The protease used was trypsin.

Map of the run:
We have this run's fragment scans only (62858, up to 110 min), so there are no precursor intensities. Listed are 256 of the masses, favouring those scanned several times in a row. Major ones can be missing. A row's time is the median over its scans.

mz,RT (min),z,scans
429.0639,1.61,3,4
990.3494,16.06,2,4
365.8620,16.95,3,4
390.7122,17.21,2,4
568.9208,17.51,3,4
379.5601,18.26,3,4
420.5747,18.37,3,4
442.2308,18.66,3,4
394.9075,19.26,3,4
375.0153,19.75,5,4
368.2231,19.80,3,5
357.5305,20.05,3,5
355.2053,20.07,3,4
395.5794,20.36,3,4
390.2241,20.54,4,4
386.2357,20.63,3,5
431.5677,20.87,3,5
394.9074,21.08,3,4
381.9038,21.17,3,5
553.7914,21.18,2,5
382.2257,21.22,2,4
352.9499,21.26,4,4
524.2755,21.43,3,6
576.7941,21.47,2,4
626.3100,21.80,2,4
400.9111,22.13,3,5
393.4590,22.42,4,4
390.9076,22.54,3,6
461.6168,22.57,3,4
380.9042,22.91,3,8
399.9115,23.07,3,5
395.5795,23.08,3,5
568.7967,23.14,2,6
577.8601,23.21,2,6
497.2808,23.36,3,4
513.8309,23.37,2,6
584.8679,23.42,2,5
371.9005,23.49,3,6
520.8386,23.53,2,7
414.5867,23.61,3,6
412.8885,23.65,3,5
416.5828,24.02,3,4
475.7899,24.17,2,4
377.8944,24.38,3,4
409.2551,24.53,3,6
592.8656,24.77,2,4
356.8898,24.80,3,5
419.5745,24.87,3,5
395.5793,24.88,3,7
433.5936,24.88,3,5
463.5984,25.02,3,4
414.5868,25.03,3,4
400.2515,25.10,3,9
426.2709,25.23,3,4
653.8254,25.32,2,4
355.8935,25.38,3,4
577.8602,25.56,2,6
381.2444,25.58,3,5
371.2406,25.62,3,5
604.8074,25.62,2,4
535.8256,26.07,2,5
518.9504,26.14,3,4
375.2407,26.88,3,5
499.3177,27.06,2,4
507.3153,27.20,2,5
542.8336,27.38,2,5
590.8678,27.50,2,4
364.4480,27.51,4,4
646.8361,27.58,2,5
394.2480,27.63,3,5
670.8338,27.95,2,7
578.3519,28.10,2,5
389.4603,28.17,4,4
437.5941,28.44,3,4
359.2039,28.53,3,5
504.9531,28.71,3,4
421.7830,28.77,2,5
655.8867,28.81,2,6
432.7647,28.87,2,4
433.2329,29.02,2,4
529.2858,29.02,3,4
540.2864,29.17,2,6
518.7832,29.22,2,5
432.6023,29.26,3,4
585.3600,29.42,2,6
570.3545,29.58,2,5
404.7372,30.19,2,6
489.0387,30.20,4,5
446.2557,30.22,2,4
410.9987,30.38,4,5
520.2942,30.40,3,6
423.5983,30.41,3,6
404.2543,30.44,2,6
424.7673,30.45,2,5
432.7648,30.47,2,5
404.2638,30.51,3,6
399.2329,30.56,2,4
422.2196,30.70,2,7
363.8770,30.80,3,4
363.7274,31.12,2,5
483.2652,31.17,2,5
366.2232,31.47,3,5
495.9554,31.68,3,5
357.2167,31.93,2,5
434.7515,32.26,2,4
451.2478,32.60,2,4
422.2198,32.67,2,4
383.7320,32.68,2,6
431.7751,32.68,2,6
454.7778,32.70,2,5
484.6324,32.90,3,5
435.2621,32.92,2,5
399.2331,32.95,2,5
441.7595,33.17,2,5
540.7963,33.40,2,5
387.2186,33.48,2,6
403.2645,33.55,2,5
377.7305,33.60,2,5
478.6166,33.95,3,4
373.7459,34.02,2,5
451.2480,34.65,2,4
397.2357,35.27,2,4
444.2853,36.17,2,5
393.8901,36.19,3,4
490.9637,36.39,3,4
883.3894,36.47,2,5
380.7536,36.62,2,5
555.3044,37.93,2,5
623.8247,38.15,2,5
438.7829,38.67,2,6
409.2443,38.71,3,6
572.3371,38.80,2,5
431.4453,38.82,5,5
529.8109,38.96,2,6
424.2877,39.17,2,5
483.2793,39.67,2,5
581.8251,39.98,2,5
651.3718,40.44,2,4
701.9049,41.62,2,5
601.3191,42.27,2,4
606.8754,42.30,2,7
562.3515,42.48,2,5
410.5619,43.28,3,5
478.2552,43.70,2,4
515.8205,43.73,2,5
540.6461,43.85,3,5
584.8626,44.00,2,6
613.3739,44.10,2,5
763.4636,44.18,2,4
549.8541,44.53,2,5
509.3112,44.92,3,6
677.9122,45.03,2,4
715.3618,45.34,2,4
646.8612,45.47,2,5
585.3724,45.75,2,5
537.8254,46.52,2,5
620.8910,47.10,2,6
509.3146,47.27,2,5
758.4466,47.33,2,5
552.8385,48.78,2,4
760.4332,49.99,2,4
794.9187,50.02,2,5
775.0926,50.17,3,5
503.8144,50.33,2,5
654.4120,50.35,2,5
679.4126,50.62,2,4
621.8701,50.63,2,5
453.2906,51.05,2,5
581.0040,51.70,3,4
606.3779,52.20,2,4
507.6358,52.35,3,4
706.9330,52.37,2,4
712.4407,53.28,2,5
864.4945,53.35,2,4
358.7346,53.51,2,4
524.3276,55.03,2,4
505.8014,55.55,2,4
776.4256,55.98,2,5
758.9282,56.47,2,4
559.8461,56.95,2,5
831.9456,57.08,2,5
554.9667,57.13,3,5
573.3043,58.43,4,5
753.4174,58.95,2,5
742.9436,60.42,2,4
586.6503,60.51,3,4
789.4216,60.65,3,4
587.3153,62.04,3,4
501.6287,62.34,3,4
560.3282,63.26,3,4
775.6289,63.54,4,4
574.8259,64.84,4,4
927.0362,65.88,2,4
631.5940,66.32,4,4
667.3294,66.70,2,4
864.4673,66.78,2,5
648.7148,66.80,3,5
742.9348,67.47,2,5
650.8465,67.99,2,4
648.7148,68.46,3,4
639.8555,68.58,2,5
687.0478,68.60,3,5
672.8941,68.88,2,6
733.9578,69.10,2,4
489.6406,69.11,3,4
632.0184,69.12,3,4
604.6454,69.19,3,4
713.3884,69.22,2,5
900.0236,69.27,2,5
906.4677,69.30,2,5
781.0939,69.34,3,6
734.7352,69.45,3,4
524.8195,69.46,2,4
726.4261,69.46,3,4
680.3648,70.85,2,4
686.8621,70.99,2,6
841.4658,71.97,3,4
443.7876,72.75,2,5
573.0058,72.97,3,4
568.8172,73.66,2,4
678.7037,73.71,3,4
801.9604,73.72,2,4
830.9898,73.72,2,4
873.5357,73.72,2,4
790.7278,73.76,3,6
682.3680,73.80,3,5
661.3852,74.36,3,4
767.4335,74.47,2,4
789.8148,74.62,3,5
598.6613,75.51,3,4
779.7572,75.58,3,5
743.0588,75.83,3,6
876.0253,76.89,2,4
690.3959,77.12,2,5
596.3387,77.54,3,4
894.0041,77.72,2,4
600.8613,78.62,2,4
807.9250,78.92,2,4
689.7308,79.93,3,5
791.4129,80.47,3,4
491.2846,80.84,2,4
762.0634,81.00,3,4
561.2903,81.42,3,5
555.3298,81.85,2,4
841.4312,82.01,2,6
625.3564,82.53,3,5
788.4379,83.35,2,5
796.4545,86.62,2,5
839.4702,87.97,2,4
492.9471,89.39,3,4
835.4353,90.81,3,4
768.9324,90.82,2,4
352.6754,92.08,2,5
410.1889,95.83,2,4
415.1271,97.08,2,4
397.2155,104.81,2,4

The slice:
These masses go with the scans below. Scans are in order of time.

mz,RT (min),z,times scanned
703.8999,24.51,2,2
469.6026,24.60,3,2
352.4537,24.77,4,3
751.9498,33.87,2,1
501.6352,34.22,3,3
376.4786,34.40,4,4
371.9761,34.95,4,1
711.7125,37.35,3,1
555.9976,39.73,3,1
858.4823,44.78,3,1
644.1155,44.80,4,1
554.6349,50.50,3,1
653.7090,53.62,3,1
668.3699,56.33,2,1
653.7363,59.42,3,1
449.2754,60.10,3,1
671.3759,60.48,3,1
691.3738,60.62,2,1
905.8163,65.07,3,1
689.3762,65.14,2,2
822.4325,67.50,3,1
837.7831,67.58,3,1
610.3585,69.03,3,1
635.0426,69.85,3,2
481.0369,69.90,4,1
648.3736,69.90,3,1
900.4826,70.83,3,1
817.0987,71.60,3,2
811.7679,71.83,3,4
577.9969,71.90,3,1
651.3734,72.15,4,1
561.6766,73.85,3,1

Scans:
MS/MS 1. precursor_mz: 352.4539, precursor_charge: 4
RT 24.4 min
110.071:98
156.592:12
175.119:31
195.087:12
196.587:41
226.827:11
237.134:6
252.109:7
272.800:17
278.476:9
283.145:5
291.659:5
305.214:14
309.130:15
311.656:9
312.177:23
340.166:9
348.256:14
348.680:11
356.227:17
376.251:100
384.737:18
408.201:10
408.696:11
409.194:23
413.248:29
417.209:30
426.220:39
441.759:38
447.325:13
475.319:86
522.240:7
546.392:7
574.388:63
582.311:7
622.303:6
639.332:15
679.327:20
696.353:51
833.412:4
ID: (tmtpro)-AVVHGGGVNHR
Conf.: 99%
Peaks accounted for: y1 at 175.12; y2 at 312.18; y2++ at 156.59; y3 at 426.22; y5 at 582.31; y5++ at 291.66; y6 at 639.33; y7 at 696.35; y7++ at 348.68; y8 at 833.41; y8++ at 417.21; y8+++ at 278.48; b1 at 376.25; b2 at 475.32; b3 at 574.39; b4++ at 356.23; b5++ at 384.74; b6++ at 413.25; b7++ at 441.76; y3-NH3 at 409.19; y5-NH3++ at 283.15; y6-NH3 at 622.30; y6-NH3++ at 311.66; y7-NH3 at 679.33; y7-NH3++ at 340.17; y8-NH3++ at 408.70; a1 at 348.26; a2 at 447.33; a3 at 546.39; HG internal at 195.09; VH internal at 237.13; NH internal at 252.11; HGGG internal at 309.13; GVNH internal at 408.20; imm. H at 110.07; whole tag at 305.21

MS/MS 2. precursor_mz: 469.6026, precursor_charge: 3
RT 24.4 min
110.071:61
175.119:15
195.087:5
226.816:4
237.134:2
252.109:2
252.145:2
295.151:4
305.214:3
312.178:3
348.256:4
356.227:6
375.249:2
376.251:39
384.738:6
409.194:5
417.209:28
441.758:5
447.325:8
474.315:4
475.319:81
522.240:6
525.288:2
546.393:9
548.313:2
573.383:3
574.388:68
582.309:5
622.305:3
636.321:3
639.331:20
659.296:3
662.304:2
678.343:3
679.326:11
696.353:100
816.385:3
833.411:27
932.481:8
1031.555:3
Same neutral mass as scan 1, in a different charge state and at about the same time. The peaks in common include that scan's b7++, y1, y2, y5, y6, y7, y8 and y8++.
ID: (tmtpro)-AVVHGGGVNHR
Conf.: 99%
Peaks accounted for: y1 at 175.12; y2 at 312.18; y4 at 525.29; y5 at 582.31; y6 at 639.33; y7 at 696.35; y8 at 833.41; y8++ at 417.21; y9 at 932.48; y10 at 1031.56; b1 at 376.25; b2 at 475.32; b3 at 574.39; b4++ at 356.23; b5++ at 384.74; b7++ at 441.76; b9++ at 548.31; y2-NH3 at 295.15; y3-NH3 at 409.19; y6-NH3 at 622.31; y7-NH3 at 679.33; y8-NH3 at 816.39; a1 at 348.26; a2 at 447.33; a3 at 546.39; HG internal at 195.09; VH internal at 237.13; NH internal at 252.11; imm. H at 110.07; whole tag at 305.21

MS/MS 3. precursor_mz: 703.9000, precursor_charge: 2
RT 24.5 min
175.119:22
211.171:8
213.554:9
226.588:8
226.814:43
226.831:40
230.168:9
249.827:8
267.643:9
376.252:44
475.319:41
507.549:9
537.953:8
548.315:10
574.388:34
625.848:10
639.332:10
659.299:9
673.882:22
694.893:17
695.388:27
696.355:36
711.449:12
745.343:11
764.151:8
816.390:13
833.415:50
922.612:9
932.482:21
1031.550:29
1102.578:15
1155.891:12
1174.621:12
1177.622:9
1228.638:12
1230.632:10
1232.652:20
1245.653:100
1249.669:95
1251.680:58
Same neutral mass as scan 2, at another charge and at about the same time. The peaks in common include that scan's b3, b9++, y1, y6, y7, y8, y9 and y10.
ID: (tmtpro)-AVVHGGGVNHR
Conf.: 99%
Peaks accounted for: y1 at 175.12; y6 at 639.33; y7 at 696.36; y8 at 833.42; y9 at 932.48; y10 at 1031.55; b1 at 376.25; b2 at 475.32; b3 at 574.39; b4 at 711.45; b9++ at 548.32; y8-NH3 at 816.39; precursor-H2O++ at 694.89; precursor-NH3++ at 695.39

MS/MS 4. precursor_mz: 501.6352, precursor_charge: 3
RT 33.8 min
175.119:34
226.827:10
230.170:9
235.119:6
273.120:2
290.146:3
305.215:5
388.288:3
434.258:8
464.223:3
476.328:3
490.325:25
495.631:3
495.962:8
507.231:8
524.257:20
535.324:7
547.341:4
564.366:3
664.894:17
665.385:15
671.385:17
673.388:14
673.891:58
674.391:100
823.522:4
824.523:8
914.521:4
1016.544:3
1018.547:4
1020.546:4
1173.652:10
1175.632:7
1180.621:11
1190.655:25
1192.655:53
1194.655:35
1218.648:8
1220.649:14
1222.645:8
ID: (tmtpro)-ELK(tmtpro)PHDR
Conf.: 99%
Peaks accounted for: y1 at 175.12; y2 at 290.15; y4 at 524.26; y6++ at 535.32; b1 at 434.26; b2 at 547.34; b3++ at 490.33; b6++ at 664.89; y2-NH3 at 273.12; y4-NH3 at 507.23; precursor-H2O+++ at 495.63; precursor-NH3+++ at 495.96; whole tag at 305.22

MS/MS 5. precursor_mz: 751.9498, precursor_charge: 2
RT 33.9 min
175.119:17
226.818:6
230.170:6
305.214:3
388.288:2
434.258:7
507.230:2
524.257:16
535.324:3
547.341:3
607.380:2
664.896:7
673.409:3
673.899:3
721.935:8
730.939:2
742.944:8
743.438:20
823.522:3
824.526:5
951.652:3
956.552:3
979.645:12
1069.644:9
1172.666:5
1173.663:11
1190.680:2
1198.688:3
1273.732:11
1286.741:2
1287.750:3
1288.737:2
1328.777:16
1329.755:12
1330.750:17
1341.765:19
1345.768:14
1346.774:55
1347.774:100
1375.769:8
The same neutral mass as scan 4, at another charge and at about the same time. Shared peaks include scan 4's b1, b2, b6++, y1, y4 and y6++.
ID: (tmtpro)-ELK(tmtpro)PHDR
Conf.: 99%
Peaks accounted for: y1 at 175.12; y4 at 524.26; y5 at 956.55; y6 at 1069.64; y6++ at 535.32; b1 at 434.26; b2 at 547.34; b3 at 979.65; b5++ at 607.38; b6 at 1328.78; b6++ at 664.90; y4-NH3 at 507.23; a3 at 951.65; precursor-H2O++ at 742.94; precursor-NH3++ at 743.44; whole tag at 305.21

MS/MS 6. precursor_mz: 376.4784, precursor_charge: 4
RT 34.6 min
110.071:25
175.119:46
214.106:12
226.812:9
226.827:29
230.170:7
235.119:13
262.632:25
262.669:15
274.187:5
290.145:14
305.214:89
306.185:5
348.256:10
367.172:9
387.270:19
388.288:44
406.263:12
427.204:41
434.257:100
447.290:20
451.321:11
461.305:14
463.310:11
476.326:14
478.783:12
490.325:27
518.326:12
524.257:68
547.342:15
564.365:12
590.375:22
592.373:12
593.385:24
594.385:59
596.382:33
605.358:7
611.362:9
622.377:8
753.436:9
Same neutral mass as scan 5, in a different charge state. Recurring here: scan 5's b1, b2, y1 and y4.
ID: (tmtpro)-ELK(tmtpro)PHDR
Conf.: 99%
Peaks accounted for: y1 at 175.12; y2 at 290.15; y3 at 427.20; y3++ at 214.11; y4 at 524.26; y4++ at 262.63; y5++ at 478.78; b1 at 434.26; b2 at 547.34; b3++ at 490.33; a1 at 406.26; PH internal at 235.12; imm. H at 110.07; whole tag at 305.21
Further peaks fit a co-eluting peptide: (tmtpro)-AAASHLVR/3 at m/z 376.90, with y2 at 274.19; y3 at 387.27; b2 at 447.29; b3 at 518.33; b4 at 605.36; y5 at 611.36; y7 at 753.44

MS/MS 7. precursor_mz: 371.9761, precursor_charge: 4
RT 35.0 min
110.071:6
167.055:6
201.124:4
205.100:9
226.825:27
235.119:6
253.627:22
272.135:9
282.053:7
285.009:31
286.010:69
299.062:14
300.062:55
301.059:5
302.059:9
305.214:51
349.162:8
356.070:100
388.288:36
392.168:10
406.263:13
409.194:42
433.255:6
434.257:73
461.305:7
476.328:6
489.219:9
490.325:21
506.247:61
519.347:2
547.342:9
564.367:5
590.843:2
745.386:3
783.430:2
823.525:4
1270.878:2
Compared with scan 4, this peptide measures about 18.01 Da lighter. Recurring here: scan 4's b1, b2 and b3++. Moved by the same mass: that scan's y2 to 272.14, y4 to 506.25.
ID: (tmtpro)-ELK(tmtpro)PHD(-h2o)R
Conf.: 85%
Peaks accounted for: y2 at 272.14; y3 at 409.19; y3++ at 205.10; y4 at 506.25; y4++ at 253.63; b1 at 434.26; b2 at 547.34; b3++ at 490.33; y3-NH3 at 392.17; y4-NH3 at 489.22; a1 at 406.26; a2 at 519.35; imm. H at 110.07; whole tag at 305.21

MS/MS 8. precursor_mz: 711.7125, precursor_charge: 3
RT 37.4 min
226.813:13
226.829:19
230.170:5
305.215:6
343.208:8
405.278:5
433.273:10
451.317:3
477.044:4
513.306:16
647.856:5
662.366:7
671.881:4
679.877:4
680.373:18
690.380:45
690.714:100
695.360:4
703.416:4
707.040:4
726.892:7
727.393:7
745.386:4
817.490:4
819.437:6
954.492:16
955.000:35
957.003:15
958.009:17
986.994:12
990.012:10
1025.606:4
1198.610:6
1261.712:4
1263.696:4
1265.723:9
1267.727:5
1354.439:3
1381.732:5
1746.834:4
ID: (tmtpro)-QM(ox)TASGPDYSK(tmtpro)PAR
Conf.: 90%
Peaks accounted for: y3 at 343.21; y6 at 1025.61; y6++ at 513.31; y9++ at 647.86; y10 at 1381.73; y11++ at 726.89; b1 at 433.27; a1 at 405.28; precursor-CH4SO+++ at 690.38; whole tag at 305.22; precursor-CH4SO+++ 13C at 690.71; y11++ 13C at 727.39

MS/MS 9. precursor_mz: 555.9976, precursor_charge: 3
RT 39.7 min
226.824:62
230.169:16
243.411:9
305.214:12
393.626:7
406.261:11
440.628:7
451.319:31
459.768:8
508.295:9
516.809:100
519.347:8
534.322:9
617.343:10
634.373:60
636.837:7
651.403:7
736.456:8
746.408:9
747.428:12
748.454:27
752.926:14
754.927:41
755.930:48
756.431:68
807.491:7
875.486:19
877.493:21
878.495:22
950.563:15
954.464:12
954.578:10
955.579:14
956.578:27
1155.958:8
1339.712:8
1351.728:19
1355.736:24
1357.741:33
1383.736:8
ID: (tmtpro)-TLDQRPAEK(tmtpro)
Conf.: 99%
Peaks accounted for: y1 at 451.32; y3 at 651.40; y4 at 748.45; y6++ at 516.81; b1 at 406.26; b2 at 519.35; b3 at 634.37; b5++ at 459.77; b6++ at 508.30; whole tag at 305.21

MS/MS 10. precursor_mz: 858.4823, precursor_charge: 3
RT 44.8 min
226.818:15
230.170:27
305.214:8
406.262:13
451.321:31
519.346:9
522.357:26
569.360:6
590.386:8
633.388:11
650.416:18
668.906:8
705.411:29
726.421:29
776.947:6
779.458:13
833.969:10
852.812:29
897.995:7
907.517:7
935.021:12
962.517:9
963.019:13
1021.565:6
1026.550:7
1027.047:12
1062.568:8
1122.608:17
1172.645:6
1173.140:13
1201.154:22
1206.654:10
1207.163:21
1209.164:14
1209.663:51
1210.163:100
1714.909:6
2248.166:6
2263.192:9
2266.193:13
ID: (tmtpro)-TIADK(tmtpro)QADTNQEQAK(tmtpro)
Conf.: 99%
Peaks accounted for: y1 at 451.32; y2 at 522.36; y3 at 650.42; y4 at 779.46; y5 at 907.52; y6 at 1021.57; y7 at 1122.61; y11++ at 935.02; b1 at 406.26; b2 at 519.35; b3 at 590.39; b4 at 705.41; b5++ at 569.36; b6++ at 633.39; b7++ at 668.91; b8++ at 726.42; b9++ at 776.95; b10++ at 833.97; b11++ at 898.00; b12++ at 962.52; b13++ at 1026.55; precursor-NH3+++ at 852.81; whole tag at 305.21; b12++ 13C at 963.02; b13++ 13C at 1027.05

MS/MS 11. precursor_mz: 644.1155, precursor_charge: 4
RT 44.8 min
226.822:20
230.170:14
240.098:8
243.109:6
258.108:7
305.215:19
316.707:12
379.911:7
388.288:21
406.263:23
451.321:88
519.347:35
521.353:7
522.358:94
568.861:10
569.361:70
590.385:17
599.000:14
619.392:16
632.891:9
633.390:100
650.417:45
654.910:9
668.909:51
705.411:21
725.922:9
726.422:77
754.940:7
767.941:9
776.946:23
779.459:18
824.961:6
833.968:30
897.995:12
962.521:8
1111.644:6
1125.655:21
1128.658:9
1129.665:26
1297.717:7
The same neutral mass as scan 10, at another charge and at about the same time. Recurring here: scan 10's b9++, b10++, b11++, b12++, y1, y2, y3 and y4.
ID: (tmtpro)-TIADK(tmtpro)QADTNQEQAK(tmtpro)
Conf.: 99%
Peaks accounted for: y1 at 451.32; y2 at 522.36; y3 at 650.42; y4 at 779.46; b1 at 406.26; b2 at 519.35; b3 at 590.39; b4 at 705.41; b5++ at 569.36; b6++ at 633.39; b7++ at 668.91; b8++ at 726.42; b9++ at 776.95; b10++ at 833.97; b11++ at 898.00; b12++ at 962.52; b9-H2O++ at 767.94; b10-H2O++ at 824.96; QE-H2O internal at 240.10; NQ internal at 243.11; QE internal at 258.11; whole tag at 305.22

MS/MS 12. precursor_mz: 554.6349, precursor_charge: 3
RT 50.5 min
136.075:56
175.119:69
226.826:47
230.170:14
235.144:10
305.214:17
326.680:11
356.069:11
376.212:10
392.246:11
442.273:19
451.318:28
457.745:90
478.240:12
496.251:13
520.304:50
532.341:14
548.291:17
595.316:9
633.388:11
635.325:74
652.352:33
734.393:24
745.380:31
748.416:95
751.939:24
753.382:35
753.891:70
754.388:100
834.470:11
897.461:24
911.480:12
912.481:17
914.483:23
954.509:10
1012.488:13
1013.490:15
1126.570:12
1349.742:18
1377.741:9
ID: (tmtpro)-SQLDYVSAYRR
Conf.: 99%
Peaks accounted for: y1 at 175.12; y5 at 652.35; y5++ at 326.68; y6++ at 376.21; y7 at 914.48; y7++ at 457.75; b1 at 392.25; b2 at 520.30; b3 at 633.39; b4 at 748.42; b5 at 911.48; y4-NH3 at 548.29; y5-NH3 at 635.33; y6-NH3 at 734.39; y7-NH3 at 897.46; y8-NH3 at 1012.49; SAYR internal at 478.24; imm. Y at 136.08; whole tag at 305.21; y8-NH3 13C at 1013.49

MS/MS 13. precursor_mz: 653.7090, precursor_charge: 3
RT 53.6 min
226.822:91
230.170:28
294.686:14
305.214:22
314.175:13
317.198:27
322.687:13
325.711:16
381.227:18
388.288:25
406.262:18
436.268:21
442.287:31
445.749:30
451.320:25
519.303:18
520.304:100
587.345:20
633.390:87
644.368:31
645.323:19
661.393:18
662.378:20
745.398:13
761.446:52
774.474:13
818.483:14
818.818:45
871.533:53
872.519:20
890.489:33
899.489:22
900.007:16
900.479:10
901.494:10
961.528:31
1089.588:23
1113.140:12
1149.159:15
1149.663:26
ID: none found

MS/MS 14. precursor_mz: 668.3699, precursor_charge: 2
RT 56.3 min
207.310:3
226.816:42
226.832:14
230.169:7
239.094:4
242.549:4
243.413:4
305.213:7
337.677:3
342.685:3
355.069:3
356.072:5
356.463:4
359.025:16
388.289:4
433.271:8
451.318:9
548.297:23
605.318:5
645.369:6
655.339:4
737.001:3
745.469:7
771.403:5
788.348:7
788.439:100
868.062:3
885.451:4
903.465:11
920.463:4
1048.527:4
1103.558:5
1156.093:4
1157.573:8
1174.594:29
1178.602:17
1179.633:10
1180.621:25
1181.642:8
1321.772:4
ID: (tmtpro)-QN(deam)GPFAQIR
Conf.: 99%
Peaks accounted for: y7 at 788.44; y8 at 903.47; b1 at 433.27; b2 at 548.30; b3 at 605.32; b7 at 1048.53; y7-NH3 at 771.40; whole tag at 305.21

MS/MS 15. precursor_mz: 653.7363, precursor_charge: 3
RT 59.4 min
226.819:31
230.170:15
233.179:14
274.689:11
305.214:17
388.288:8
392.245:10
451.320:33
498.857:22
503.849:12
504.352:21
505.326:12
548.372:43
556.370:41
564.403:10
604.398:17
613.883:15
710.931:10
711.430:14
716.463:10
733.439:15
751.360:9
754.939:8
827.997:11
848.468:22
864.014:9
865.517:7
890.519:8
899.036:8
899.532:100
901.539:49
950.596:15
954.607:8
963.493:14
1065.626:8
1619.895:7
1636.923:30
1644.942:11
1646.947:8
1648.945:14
ID: (tmtpro)-SLVEN(deam)DK(tmtpro)LK(tmtpro)
Conf.: 99%
Peaks accounted for: y1 at 451.32; y2 at 564.40; y3++ at 498.86; y4++ at 556.37; y5++ at 613.88; b1 at 392.25; b2 at 505.33; b3 at 604.40; b4 at 733.44; b5 at 848.47; b6 at 963.49; b8++ at 754.94; whole tag at 305.21

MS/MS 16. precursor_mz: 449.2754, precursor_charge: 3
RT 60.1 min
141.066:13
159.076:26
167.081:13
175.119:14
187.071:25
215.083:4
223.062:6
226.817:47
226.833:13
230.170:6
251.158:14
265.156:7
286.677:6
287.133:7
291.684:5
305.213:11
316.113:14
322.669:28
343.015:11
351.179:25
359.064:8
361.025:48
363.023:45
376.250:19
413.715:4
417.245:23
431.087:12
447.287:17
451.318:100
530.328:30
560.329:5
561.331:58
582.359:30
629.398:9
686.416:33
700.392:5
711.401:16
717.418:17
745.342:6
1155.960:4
ID: (tmtpro)-AANVGVIIER
Conf.: 99%
Peaks accounted for: y1 at 175.12; y3 at 417.25; y4 at 530.33; y5 at 629.40; y6 at 686.42; b1 at 376.25; b2 at 447.29; b3 at 561.33; b5 at 717.42; y2-NH3 at 287.13; b5-NH3 at 700.39; whole tag at 305.21

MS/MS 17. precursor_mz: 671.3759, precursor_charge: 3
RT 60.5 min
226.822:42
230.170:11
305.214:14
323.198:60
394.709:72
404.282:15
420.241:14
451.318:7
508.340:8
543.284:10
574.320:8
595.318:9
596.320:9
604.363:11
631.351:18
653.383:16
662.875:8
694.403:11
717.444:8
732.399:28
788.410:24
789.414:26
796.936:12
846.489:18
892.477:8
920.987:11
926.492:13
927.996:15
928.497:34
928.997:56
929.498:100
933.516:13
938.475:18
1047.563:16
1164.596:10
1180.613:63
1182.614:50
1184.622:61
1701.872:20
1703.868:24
ID: (tmtpro)-DLALEMANRGEGK(tmtpro)
Conf.: 90%
Peaks accounted for: y1 at 451.32; y2 at 508.34; y4 at 694.40; y12++ at 796.94; b1 at 420.24; b3 at 604.36; b4 at 717.44; b5 at 846.49; whole tag at 305.21

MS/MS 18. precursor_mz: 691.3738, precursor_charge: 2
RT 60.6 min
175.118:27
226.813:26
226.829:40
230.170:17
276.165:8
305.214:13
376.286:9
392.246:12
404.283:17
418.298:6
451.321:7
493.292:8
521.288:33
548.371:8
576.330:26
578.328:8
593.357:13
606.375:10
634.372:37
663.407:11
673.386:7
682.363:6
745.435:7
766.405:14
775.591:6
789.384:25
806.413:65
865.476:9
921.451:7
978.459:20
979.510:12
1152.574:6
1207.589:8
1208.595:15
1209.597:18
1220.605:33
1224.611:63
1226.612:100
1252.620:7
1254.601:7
ID: (tmtpro)-VGDW(kyn)VNVER
Conf.: 90%
Peaks accounted for: y1 at 175.12; y6 at 806.41; y7 at 921.45; y8 at 978.46; b1 at 404.28; b3 at 576.33; b4 at 766.41; b5 at 865.48; b6 at 979.51; y6-NH3 at 789.38; a1 at 376.29; precursor-H2O++ at 682.36; whole tag at 305.21

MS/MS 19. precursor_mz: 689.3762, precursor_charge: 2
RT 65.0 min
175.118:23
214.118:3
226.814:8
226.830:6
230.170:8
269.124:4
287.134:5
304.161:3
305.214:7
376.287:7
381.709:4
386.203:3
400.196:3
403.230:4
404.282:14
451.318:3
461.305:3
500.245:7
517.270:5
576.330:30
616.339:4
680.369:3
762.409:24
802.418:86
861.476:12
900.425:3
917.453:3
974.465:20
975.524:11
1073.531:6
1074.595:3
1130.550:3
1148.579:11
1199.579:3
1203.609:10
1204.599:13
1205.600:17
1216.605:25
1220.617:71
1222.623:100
Compared with scan 18, this peptide measures about 4.00 Da lighter. Recurring here: that scan's b1, b3 and y1. Shifted by that mass: scan 18's b4 to 762.41, b5 to 861.48, b6 to 975.52, y6 to 802.42, y7 to 917.45.
ID: (tmtpro)-VGDWVNVER
Conf.: 99%
Peaks accounted for: y1 at 175.12; y2 at 304.16; y3 at 403.23; y4 at 517.27; y5 at 616.34; y6 at 802.42; y7 at 917.45; y8 at 974.47; b1 at 404.28; b2 at 461.31; b3 at 576.33; b4 at 762.41; b5 at 861.48; b6 at 975.52; b7 at 1074.60; y2-NH3 at 287.13; y3-NH3 at 386.20; y4-NH3 at 500.25; y7-NH3 at 900.43; a1 at 376.29; precursor-H2O++ at 680.37; VN internal at 214.12; WVN internal at 400.20; whole tag at 305.21

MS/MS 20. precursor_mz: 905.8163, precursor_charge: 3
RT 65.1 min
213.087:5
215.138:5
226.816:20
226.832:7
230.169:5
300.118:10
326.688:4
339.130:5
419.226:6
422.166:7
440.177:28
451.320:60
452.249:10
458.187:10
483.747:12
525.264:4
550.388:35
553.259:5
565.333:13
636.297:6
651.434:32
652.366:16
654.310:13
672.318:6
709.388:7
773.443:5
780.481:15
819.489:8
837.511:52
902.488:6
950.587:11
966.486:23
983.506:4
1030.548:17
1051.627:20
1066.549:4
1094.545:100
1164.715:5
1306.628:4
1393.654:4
ID: (tmtpro)-M(ox)ISGQEQPDSGTITLGETVK(tmtpro)
Conf.: 99%
Peaks accounted for: y1 at 451.32; y2 at 550.39; y3 at 651.43; y4 at 780.48; y6 at 950.59; y7 at 1051.63; y8 at 1164.72; b1 at 452.25; b2 at 565.33; b3 at 652.37; b4 at 709.39; b6 at 966.49; b7 at 1094.55; b9 at 1306.63; b10 at 1393.65; y5-H2O at 819.49; b5-CH4SO at 773.44; b6-CH4SO at 902.49; b7-CH4SO at 1030.55; a7 at 1066.55; PD internal at 213.09; TI internal at 215.14; PDS internal at 300.12; PDSGT internal at 458.19

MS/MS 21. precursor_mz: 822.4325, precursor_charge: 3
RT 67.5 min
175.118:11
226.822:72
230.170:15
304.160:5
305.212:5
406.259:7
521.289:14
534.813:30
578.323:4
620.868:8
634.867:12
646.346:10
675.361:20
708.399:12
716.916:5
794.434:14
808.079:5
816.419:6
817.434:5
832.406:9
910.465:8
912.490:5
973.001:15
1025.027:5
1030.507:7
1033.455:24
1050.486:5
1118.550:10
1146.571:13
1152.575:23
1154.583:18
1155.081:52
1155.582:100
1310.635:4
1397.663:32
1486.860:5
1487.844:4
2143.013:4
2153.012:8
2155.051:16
ID: (tmtpro)-TDK(tmtpro)DSLFW(diox)GEQTIER
Conf.: 90%
Peaks accounted for: y1 at 175.12; y2 at 304.16; y5 at 646.35; y7 at 832.41; y8 at 1050.49; y10 at 1310.64; y11 at 1397.66; y13++ at 973.00; y14++ at 1030.51; b1 at 406.26; b2 at 521.29; b4++ at 534.81; b5++ at 578.32; b6++ at 634.87; b7++ at 708.40; b8++ at 817.43; b10++ at 910.47; b12++ at 1025.03; y8-NH3 at 1033.46; precursor-H2O+++ at 816.42; whole tag at 305.21

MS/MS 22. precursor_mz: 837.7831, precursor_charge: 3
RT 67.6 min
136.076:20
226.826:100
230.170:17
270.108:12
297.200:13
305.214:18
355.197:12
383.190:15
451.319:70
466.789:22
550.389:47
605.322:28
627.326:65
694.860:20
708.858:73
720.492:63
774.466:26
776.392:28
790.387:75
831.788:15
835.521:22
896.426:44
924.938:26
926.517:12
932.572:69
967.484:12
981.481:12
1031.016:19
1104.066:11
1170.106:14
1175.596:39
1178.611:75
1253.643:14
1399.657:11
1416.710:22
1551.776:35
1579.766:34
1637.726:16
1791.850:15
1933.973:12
ID: (tmtpro)-NADRISYEYYPDGLVK(tmtpro)
Conf.: 99%
Peaks accounted for: y1 at 451.32; y2 at 550.39; y4 at 720.49; y5 at 835.52; y6 at 932.57; y6++ at 466.79; b3 at 605.32; b8 at 1253.64; b8++ at 627.33; b9 at 1416.71; b9++ at 708.86; b10 at 1579.77; b10++ at 790.39; b12 at 1791.85; b12++ at 896.43; b13++ at 924.94; b14++ at 981.48; b15++ at 1031.02; a10 at 1551.78; precursor-H2O+++ at 831.79; PDG internal at 270.11; PDGL internal at 383.19; imm. Y at 136.08; whole tag at 305.21

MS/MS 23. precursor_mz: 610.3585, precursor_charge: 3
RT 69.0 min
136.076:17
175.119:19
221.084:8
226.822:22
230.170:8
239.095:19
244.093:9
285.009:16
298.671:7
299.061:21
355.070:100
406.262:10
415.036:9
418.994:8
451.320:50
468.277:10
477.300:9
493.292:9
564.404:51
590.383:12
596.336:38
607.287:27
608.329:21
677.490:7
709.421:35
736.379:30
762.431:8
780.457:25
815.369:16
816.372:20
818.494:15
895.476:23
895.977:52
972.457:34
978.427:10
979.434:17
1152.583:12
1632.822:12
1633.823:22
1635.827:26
ID: (tmtpro)-YQLAQDEIIK(tmtpro)
Conf.: 99%
Peaks accounted for: y1 at 451.32; y2 at 564.40; y3 at 677.49; b1 at 468.28; b2 at 596.34; b3 at 709.42; b4 at 780.46; b7 at 1152.58; imm. Y at 136.08

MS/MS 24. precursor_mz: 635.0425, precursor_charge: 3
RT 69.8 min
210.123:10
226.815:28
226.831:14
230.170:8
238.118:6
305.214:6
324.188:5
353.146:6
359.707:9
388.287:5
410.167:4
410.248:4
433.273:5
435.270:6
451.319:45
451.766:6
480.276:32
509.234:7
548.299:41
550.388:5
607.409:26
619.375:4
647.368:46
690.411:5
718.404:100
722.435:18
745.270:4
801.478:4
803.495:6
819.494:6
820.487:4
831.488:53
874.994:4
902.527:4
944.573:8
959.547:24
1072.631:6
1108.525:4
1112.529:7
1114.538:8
ID: (tmtpro)-GADVALIGT(-h2o)PDGVK(tmtpro)
Conf.: 90%
Peaks accounted for: y1 at 451.32; y2 at 550.39; y3 at 607.41; y4 at 722.44; y5 at 819.49; y5++ at 410.25; y6 at 902.53; y6++ at 451.77; y7 at 959.55; y7++ at 480.28; y8 at 1072.63; b2 at 433.27; b3 at 548.30; b4 at 647.37; b5 at 718.40; b6 at 831.49; b7 at 944.57; y5-H2O at 801.48; a4 at 619.38; a5 at 690.41; a6 at 803.50; GT(-h2o)P internal at 238.12; GT(-h2o)PD internal at 353.15; whole tag at 305.21

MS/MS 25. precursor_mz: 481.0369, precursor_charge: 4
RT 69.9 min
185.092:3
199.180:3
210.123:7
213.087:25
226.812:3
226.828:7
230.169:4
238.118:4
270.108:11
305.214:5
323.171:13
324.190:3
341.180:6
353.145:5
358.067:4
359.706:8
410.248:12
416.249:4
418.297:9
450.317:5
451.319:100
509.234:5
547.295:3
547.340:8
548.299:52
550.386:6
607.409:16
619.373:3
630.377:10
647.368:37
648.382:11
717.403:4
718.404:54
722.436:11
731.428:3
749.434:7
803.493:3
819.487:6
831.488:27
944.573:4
Compared with scan 24, the neutral mass is about 18.01 Da heavier. The peaks in common include scan 24's b6, b7, y1, y2, y3, y4, y5 and y5++.
ID: (tmtpro)-GADVALIGTPDGVK(tmtpro)
Conf.: 99%
Peaks accounted for: y1 at 451.32; y2 at 550.39; y3 at 607.41; y4 at 722.44; y5 at 819.49; y5++ at 410.25; b3 at 548.30; b4 at 647.37; b5 at 718.40; b6 at 831.49; b7 at 944.57; a4 at 619.37; a6 at 803.49; PD-CO internal at 185.09; PD internal at 213.09; PDG internal at 270.11; whole tag at 305.21

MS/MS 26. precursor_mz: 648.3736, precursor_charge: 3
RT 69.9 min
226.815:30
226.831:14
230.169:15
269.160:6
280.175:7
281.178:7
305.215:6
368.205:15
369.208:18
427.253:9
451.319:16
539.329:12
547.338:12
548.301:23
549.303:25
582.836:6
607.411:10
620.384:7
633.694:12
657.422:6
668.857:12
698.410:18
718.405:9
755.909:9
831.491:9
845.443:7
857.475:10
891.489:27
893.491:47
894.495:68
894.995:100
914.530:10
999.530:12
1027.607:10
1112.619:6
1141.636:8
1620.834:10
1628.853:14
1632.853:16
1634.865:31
ID: (tmtpro)-GADVALIGTPDGVK(tmtpro) and a sodium ion in place of a proton (+21.982 Da), position not fixed by the fragments
Conf.: 40%
Peaks accounted for: y1 at 451.32; y3 at 607.41; y7 at 999.53; y8 at 1112.62; y11++ at 698.41; b3 at 548.30; b5 at 718.41; b6 at 831.49; whole tag at 305.22

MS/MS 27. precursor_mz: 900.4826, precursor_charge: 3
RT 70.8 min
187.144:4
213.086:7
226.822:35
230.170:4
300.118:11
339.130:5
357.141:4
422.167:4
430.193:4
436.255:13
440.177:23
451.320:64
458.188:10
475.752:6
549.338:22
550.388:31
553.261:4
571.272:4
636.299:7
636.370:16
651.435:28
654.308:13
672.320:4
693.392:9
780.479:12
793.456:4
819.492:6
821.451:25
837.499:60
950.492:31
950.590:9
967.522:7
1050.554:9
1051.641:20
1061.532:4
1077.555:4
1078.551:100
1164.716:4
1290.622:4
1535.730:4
Against scan 20, the neutral mass is about 16.00 Da lighter. Recurring here: that scan's y1, y2, y3, y4, y6, y7 and y8. Shifted by that mass: scan 20's b1 to 436.26, b2 to 549.34, b3 to 636.37, b4 to 693.39, b6 to 950.49.
ID: (tmtpro)-MISGQEQPDSGTITLGETVK(tmtpro)
Conf.: 99%
Peaks accounted for: y1 at 451.32; y2 at 550.39; y3 at 651.44; y4 at 780.48; y5 at 837.50; y6 at 950.59; y7 at 1051.64; y8 at 1164.72; b1 at 436.26; b2 at 549.34; b3 at 636.37; b4 at 693.39; b5 at 821.45; b6 at 950.49; b7 at 1078.55; b9 at 1290.62; b12 at 1535.73; y5-H2O at 819.49; b7-NH3 at 1061.53; a5 at 793.46; a7 at 1050.55; PD internal at 213.09; PDS internal at 300.12; PDSG internal at 357.14; PDSGT internal at 458.19; PDSGTI internal at 571.27

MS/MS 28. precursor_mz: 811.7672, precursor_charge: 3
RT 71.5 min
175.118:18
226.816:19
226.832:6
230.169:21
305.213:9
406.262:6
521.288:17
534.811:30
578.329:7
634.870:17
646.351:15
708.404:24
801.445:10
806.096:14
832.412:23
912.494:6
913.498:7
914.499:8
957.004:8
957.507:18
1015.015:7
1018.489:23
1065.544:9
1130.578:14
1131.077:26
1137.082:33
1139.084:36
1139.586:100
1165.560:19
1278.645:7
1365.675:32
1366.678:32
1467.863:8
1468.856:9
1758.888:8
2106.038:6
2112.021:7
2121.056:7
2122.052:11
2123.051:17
Compared with scan 21, the neutral mass is about 32.00 Da lighter. Recurring here: scan 21's b2, b4++, b5++, b6++, b7++, y1, y5 and y7. Moved by the same mass, divided by the ion's charge: that scan's b8++ to 801.45, y8 to 1018.49, y10 to 1278.65, y11 to 1365.68, y13++ to 957.00.
ID: (tmtpro)-TDK(tmtpro)DSLFWGEQTIER
Conf.: 99%
Peaks accounted for: y1 at 175.12; y5 at 646.35; y7 at 832.41; y8 at 1018.49; y9 at 1165.56; y10 at 1278.65; y11 at 1365.68; y13++ at 957.00; b1 at 406.26; b2 at 521.29; b4++ at 534.81; b5++ at 578.33; b6++ at 634.87; b7++ at 708.40; b8++ at 801.45; precursor-NH3+++ at 806.10; whole tag at 305.21; y13++ 13C at 957.51; y11 13C at 1366.68

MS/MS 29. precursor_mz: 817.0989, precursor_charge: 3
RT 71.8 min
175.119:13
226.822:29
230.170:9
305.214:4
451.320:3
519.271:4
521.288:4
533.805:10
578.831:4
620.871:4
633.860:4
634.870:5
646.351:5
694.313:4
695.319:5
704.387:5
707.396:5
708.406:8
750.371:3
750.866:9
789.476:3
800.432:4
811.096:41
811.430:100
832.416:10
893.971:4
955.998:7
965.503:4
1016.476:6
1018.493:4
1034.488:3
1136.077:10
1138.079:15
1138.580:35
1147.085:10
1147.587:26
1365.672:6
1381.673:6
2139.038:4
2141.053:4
Compared with scan 28, the neutral mass is about 16.00 Da heavier. The peaks in common include that scan's b2, b6++, b7++, y1, y5 and y7. Shifted by that mass: that scan's y8 to 1034.49, y11 to 1381.67.
ID: (tmtpro)-TDK(tmtpro)DSLFW(ox)GEQTIER
Conf.: 90%
Peaks accounted for: y1 at 175.12; y5 at 646.35; y7 at 832.42; y8 at 1034.49; y11 at 1381.67; b2 at 521.29; b6++ at 634.87; b7++ at 708.41; b14++ at 1138.08; y8-H2O at 1016.48; y13-H2O++ at 956.00; b8-H2O++ at 800.43; precursor-H2O+++ at 811.10; precursor-NH3+++ at 811.43; whole tag at 305.21; b14++ 13C at 1138.58

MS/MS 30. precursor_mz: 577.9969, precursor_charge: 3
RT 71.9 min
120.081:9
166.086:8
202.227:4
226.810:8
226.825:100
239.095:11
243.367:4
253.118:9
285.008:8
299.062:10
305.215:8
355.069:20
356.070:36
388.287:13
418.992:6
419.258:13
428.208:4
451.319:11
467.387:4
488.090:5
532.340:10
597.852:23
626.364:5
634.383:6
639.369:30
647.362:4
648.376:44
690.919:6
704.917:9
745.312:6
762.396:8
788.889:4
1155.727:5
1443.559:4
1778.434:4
ID: (tmtpro)-NLDDK(tmtpro)TIASF
Conf.: 99%
Peaks accounted for: y1 at 166.09; y2 at 253.12; b1 at 419.26; b2 at 532.34; b3 at 647.36; b4 at 762.40; b5++ at 597.85; b6++ at 648.38; b7++ at 704.92; b6-H2O++ at 639.37; imm. F at 120.08; whole tag at 305.22

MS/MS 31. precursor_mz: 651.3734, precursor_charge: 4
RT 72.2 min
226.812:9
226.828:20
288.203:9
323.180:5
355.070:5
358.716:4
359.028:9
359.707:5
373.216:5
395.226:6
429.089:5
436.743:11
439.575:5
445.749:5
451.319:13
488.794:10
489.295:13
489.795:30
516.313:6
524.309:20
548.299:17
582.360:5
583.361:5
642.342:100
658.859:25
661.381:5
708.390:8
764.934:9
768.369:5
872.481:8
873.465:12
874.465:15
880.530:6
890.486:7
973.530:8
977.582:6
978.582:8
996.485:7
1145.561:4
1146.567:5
ID: (tmtpro)-DLQGATLAIVPGDPDRVEK(tmtpro)
Conf.: 90%
Peaks accounted for: y1 at 451.32; y6++ at 524.31; y9++ at 658.86; y9+++ at 439.58; y10++ at 708.39; y11++ at 764.93; b3 at 661.38; b6 at 890.49; b6-H2O at 872.48; b6-NH3 at 873.47

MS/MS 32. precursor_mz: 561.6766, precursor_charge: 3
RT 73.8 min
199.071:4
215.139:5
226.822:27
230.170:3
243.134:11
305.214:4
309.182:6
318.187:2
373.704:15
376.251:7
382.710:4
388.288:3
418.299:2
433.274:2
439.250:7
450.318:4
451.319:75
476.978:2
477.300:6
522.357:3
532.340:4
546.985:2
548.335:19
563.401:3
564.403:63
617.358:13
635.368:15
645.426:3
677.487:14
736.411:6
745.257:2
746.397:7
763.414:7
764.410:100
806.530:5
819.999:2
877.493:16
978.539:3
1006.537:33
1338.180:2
ID: (tmtpro)-ATASELEILK(tmtpro)
Conf.: 99%
Peaks accounted for: y1 at 451.32; y2 at 564.40; y3 at 677.49; y4 at 806.53; b1 at 376.25; b2 at 477.30; b3 at 548.34; b4 at 635.37; b5 at 764.41; b6 at 877.49; b7 at 1006.54; b4-H2O at 617.36; b5-H2O at 746.40; a5 at 736.41; a7 at 978.54; EL-CO internal at 215.14; EL internal at 243.13; whole tag at 305.21

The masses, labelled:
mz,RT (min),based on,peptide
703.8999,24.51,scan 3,(tmtpro)-AVVHGGGVNHR
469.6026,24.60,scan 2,(tmtpro)-AVVHGGGVNHR
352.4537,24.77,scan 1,(tmtpro)-AVVHGGGVNHR
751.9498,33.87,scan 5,(tmtpro)-ELK(tmtpro)PHDR
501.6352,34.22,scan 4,(tmtpro)-ELK(tmtpro)PHDR
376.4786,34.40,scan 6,(tmtpro)-ELK(tmtpro)PHDR
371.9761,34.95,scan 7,(tmtpro)-ELK(tmtpro)PHD(-h2o)R
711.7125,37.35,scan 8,(tmtpro)-QM(ox)TASGPDYSK(tmtpro)PAR
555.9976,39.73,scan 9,(tmtpro)-TLDQRPAEK(tmtpro)
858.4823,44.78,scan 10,(tmtpro)-TIADK(tmtpro)QADTNQEQAK(tmtpro)
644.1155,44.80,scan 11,(tmtpro)-TIADK(tmtpro)QADTNQEQAK(tmtpro)
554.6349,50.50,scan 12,(tmtpro)-SQLDYVSAYRR
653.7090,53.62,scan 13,unlabelled
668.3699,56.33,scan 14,(tmtpro)-QN(deam)GPFAQIR
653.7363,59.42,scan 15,(tmtpro)-SLVEN(deam)DK(tmtpro)LK(tmtpro)
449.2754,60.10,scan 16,(tmtpro)-AANVGVIIER
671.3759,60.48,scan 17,(tmtpro)-DLALEMANRGEGK(tmtpro)
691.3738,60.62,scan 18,(tmtpro)-VGDW(kyn)VNVER
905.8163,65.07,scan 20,(tmtpro)-M(ox)ISGQEQPDSGTITLGETVK(tmtpro)
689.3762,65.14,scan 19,(tmtpro)-VGDWVNVER
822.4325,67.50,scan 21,(tmtpro)-TDK(tmtpro)DSLFW(diox)GEQTIER
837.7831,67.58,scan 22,(tmtpro)-NADRISYEYYPDGLVK(tmtpro)
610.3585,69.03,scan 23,(tmtpro)-YQLAQDEIIK(tmtpro)
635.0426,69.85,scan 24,(tmtpro)-GADVALIGT(-h2o)PDGVK(tmtpro)
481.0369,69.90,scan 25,(tmtpro)-GADVALIGTPDGVK(tmtpro)
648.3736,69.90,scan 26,"(tmtpro)-GADVALIGTPDGVK(tmtpro) and a sodium ion in place of a proton (+21.982 Da), position not fixed by the fragments (only a guess)"
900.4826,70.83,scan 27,(tmtpro)-MISGQEQPDSGTITLGETVK(tmtpro)
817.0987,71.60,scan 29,(tmtpro)-TDK(tmtpro)DSLFW(ox)GEQTIER
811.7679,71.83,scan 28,(tmtpro)-TDK(tmtpro)DSLFWGEQTIER
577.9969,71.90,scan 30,(tmtpro)-NLDDK(tmtpro)TIASF
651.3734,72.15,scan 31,(tmtpro)-DLQGATLAIVPGDPDRVEK(tmtpro)
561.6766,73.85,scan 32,(tmtpro)-ATASELEILK(tmtpro)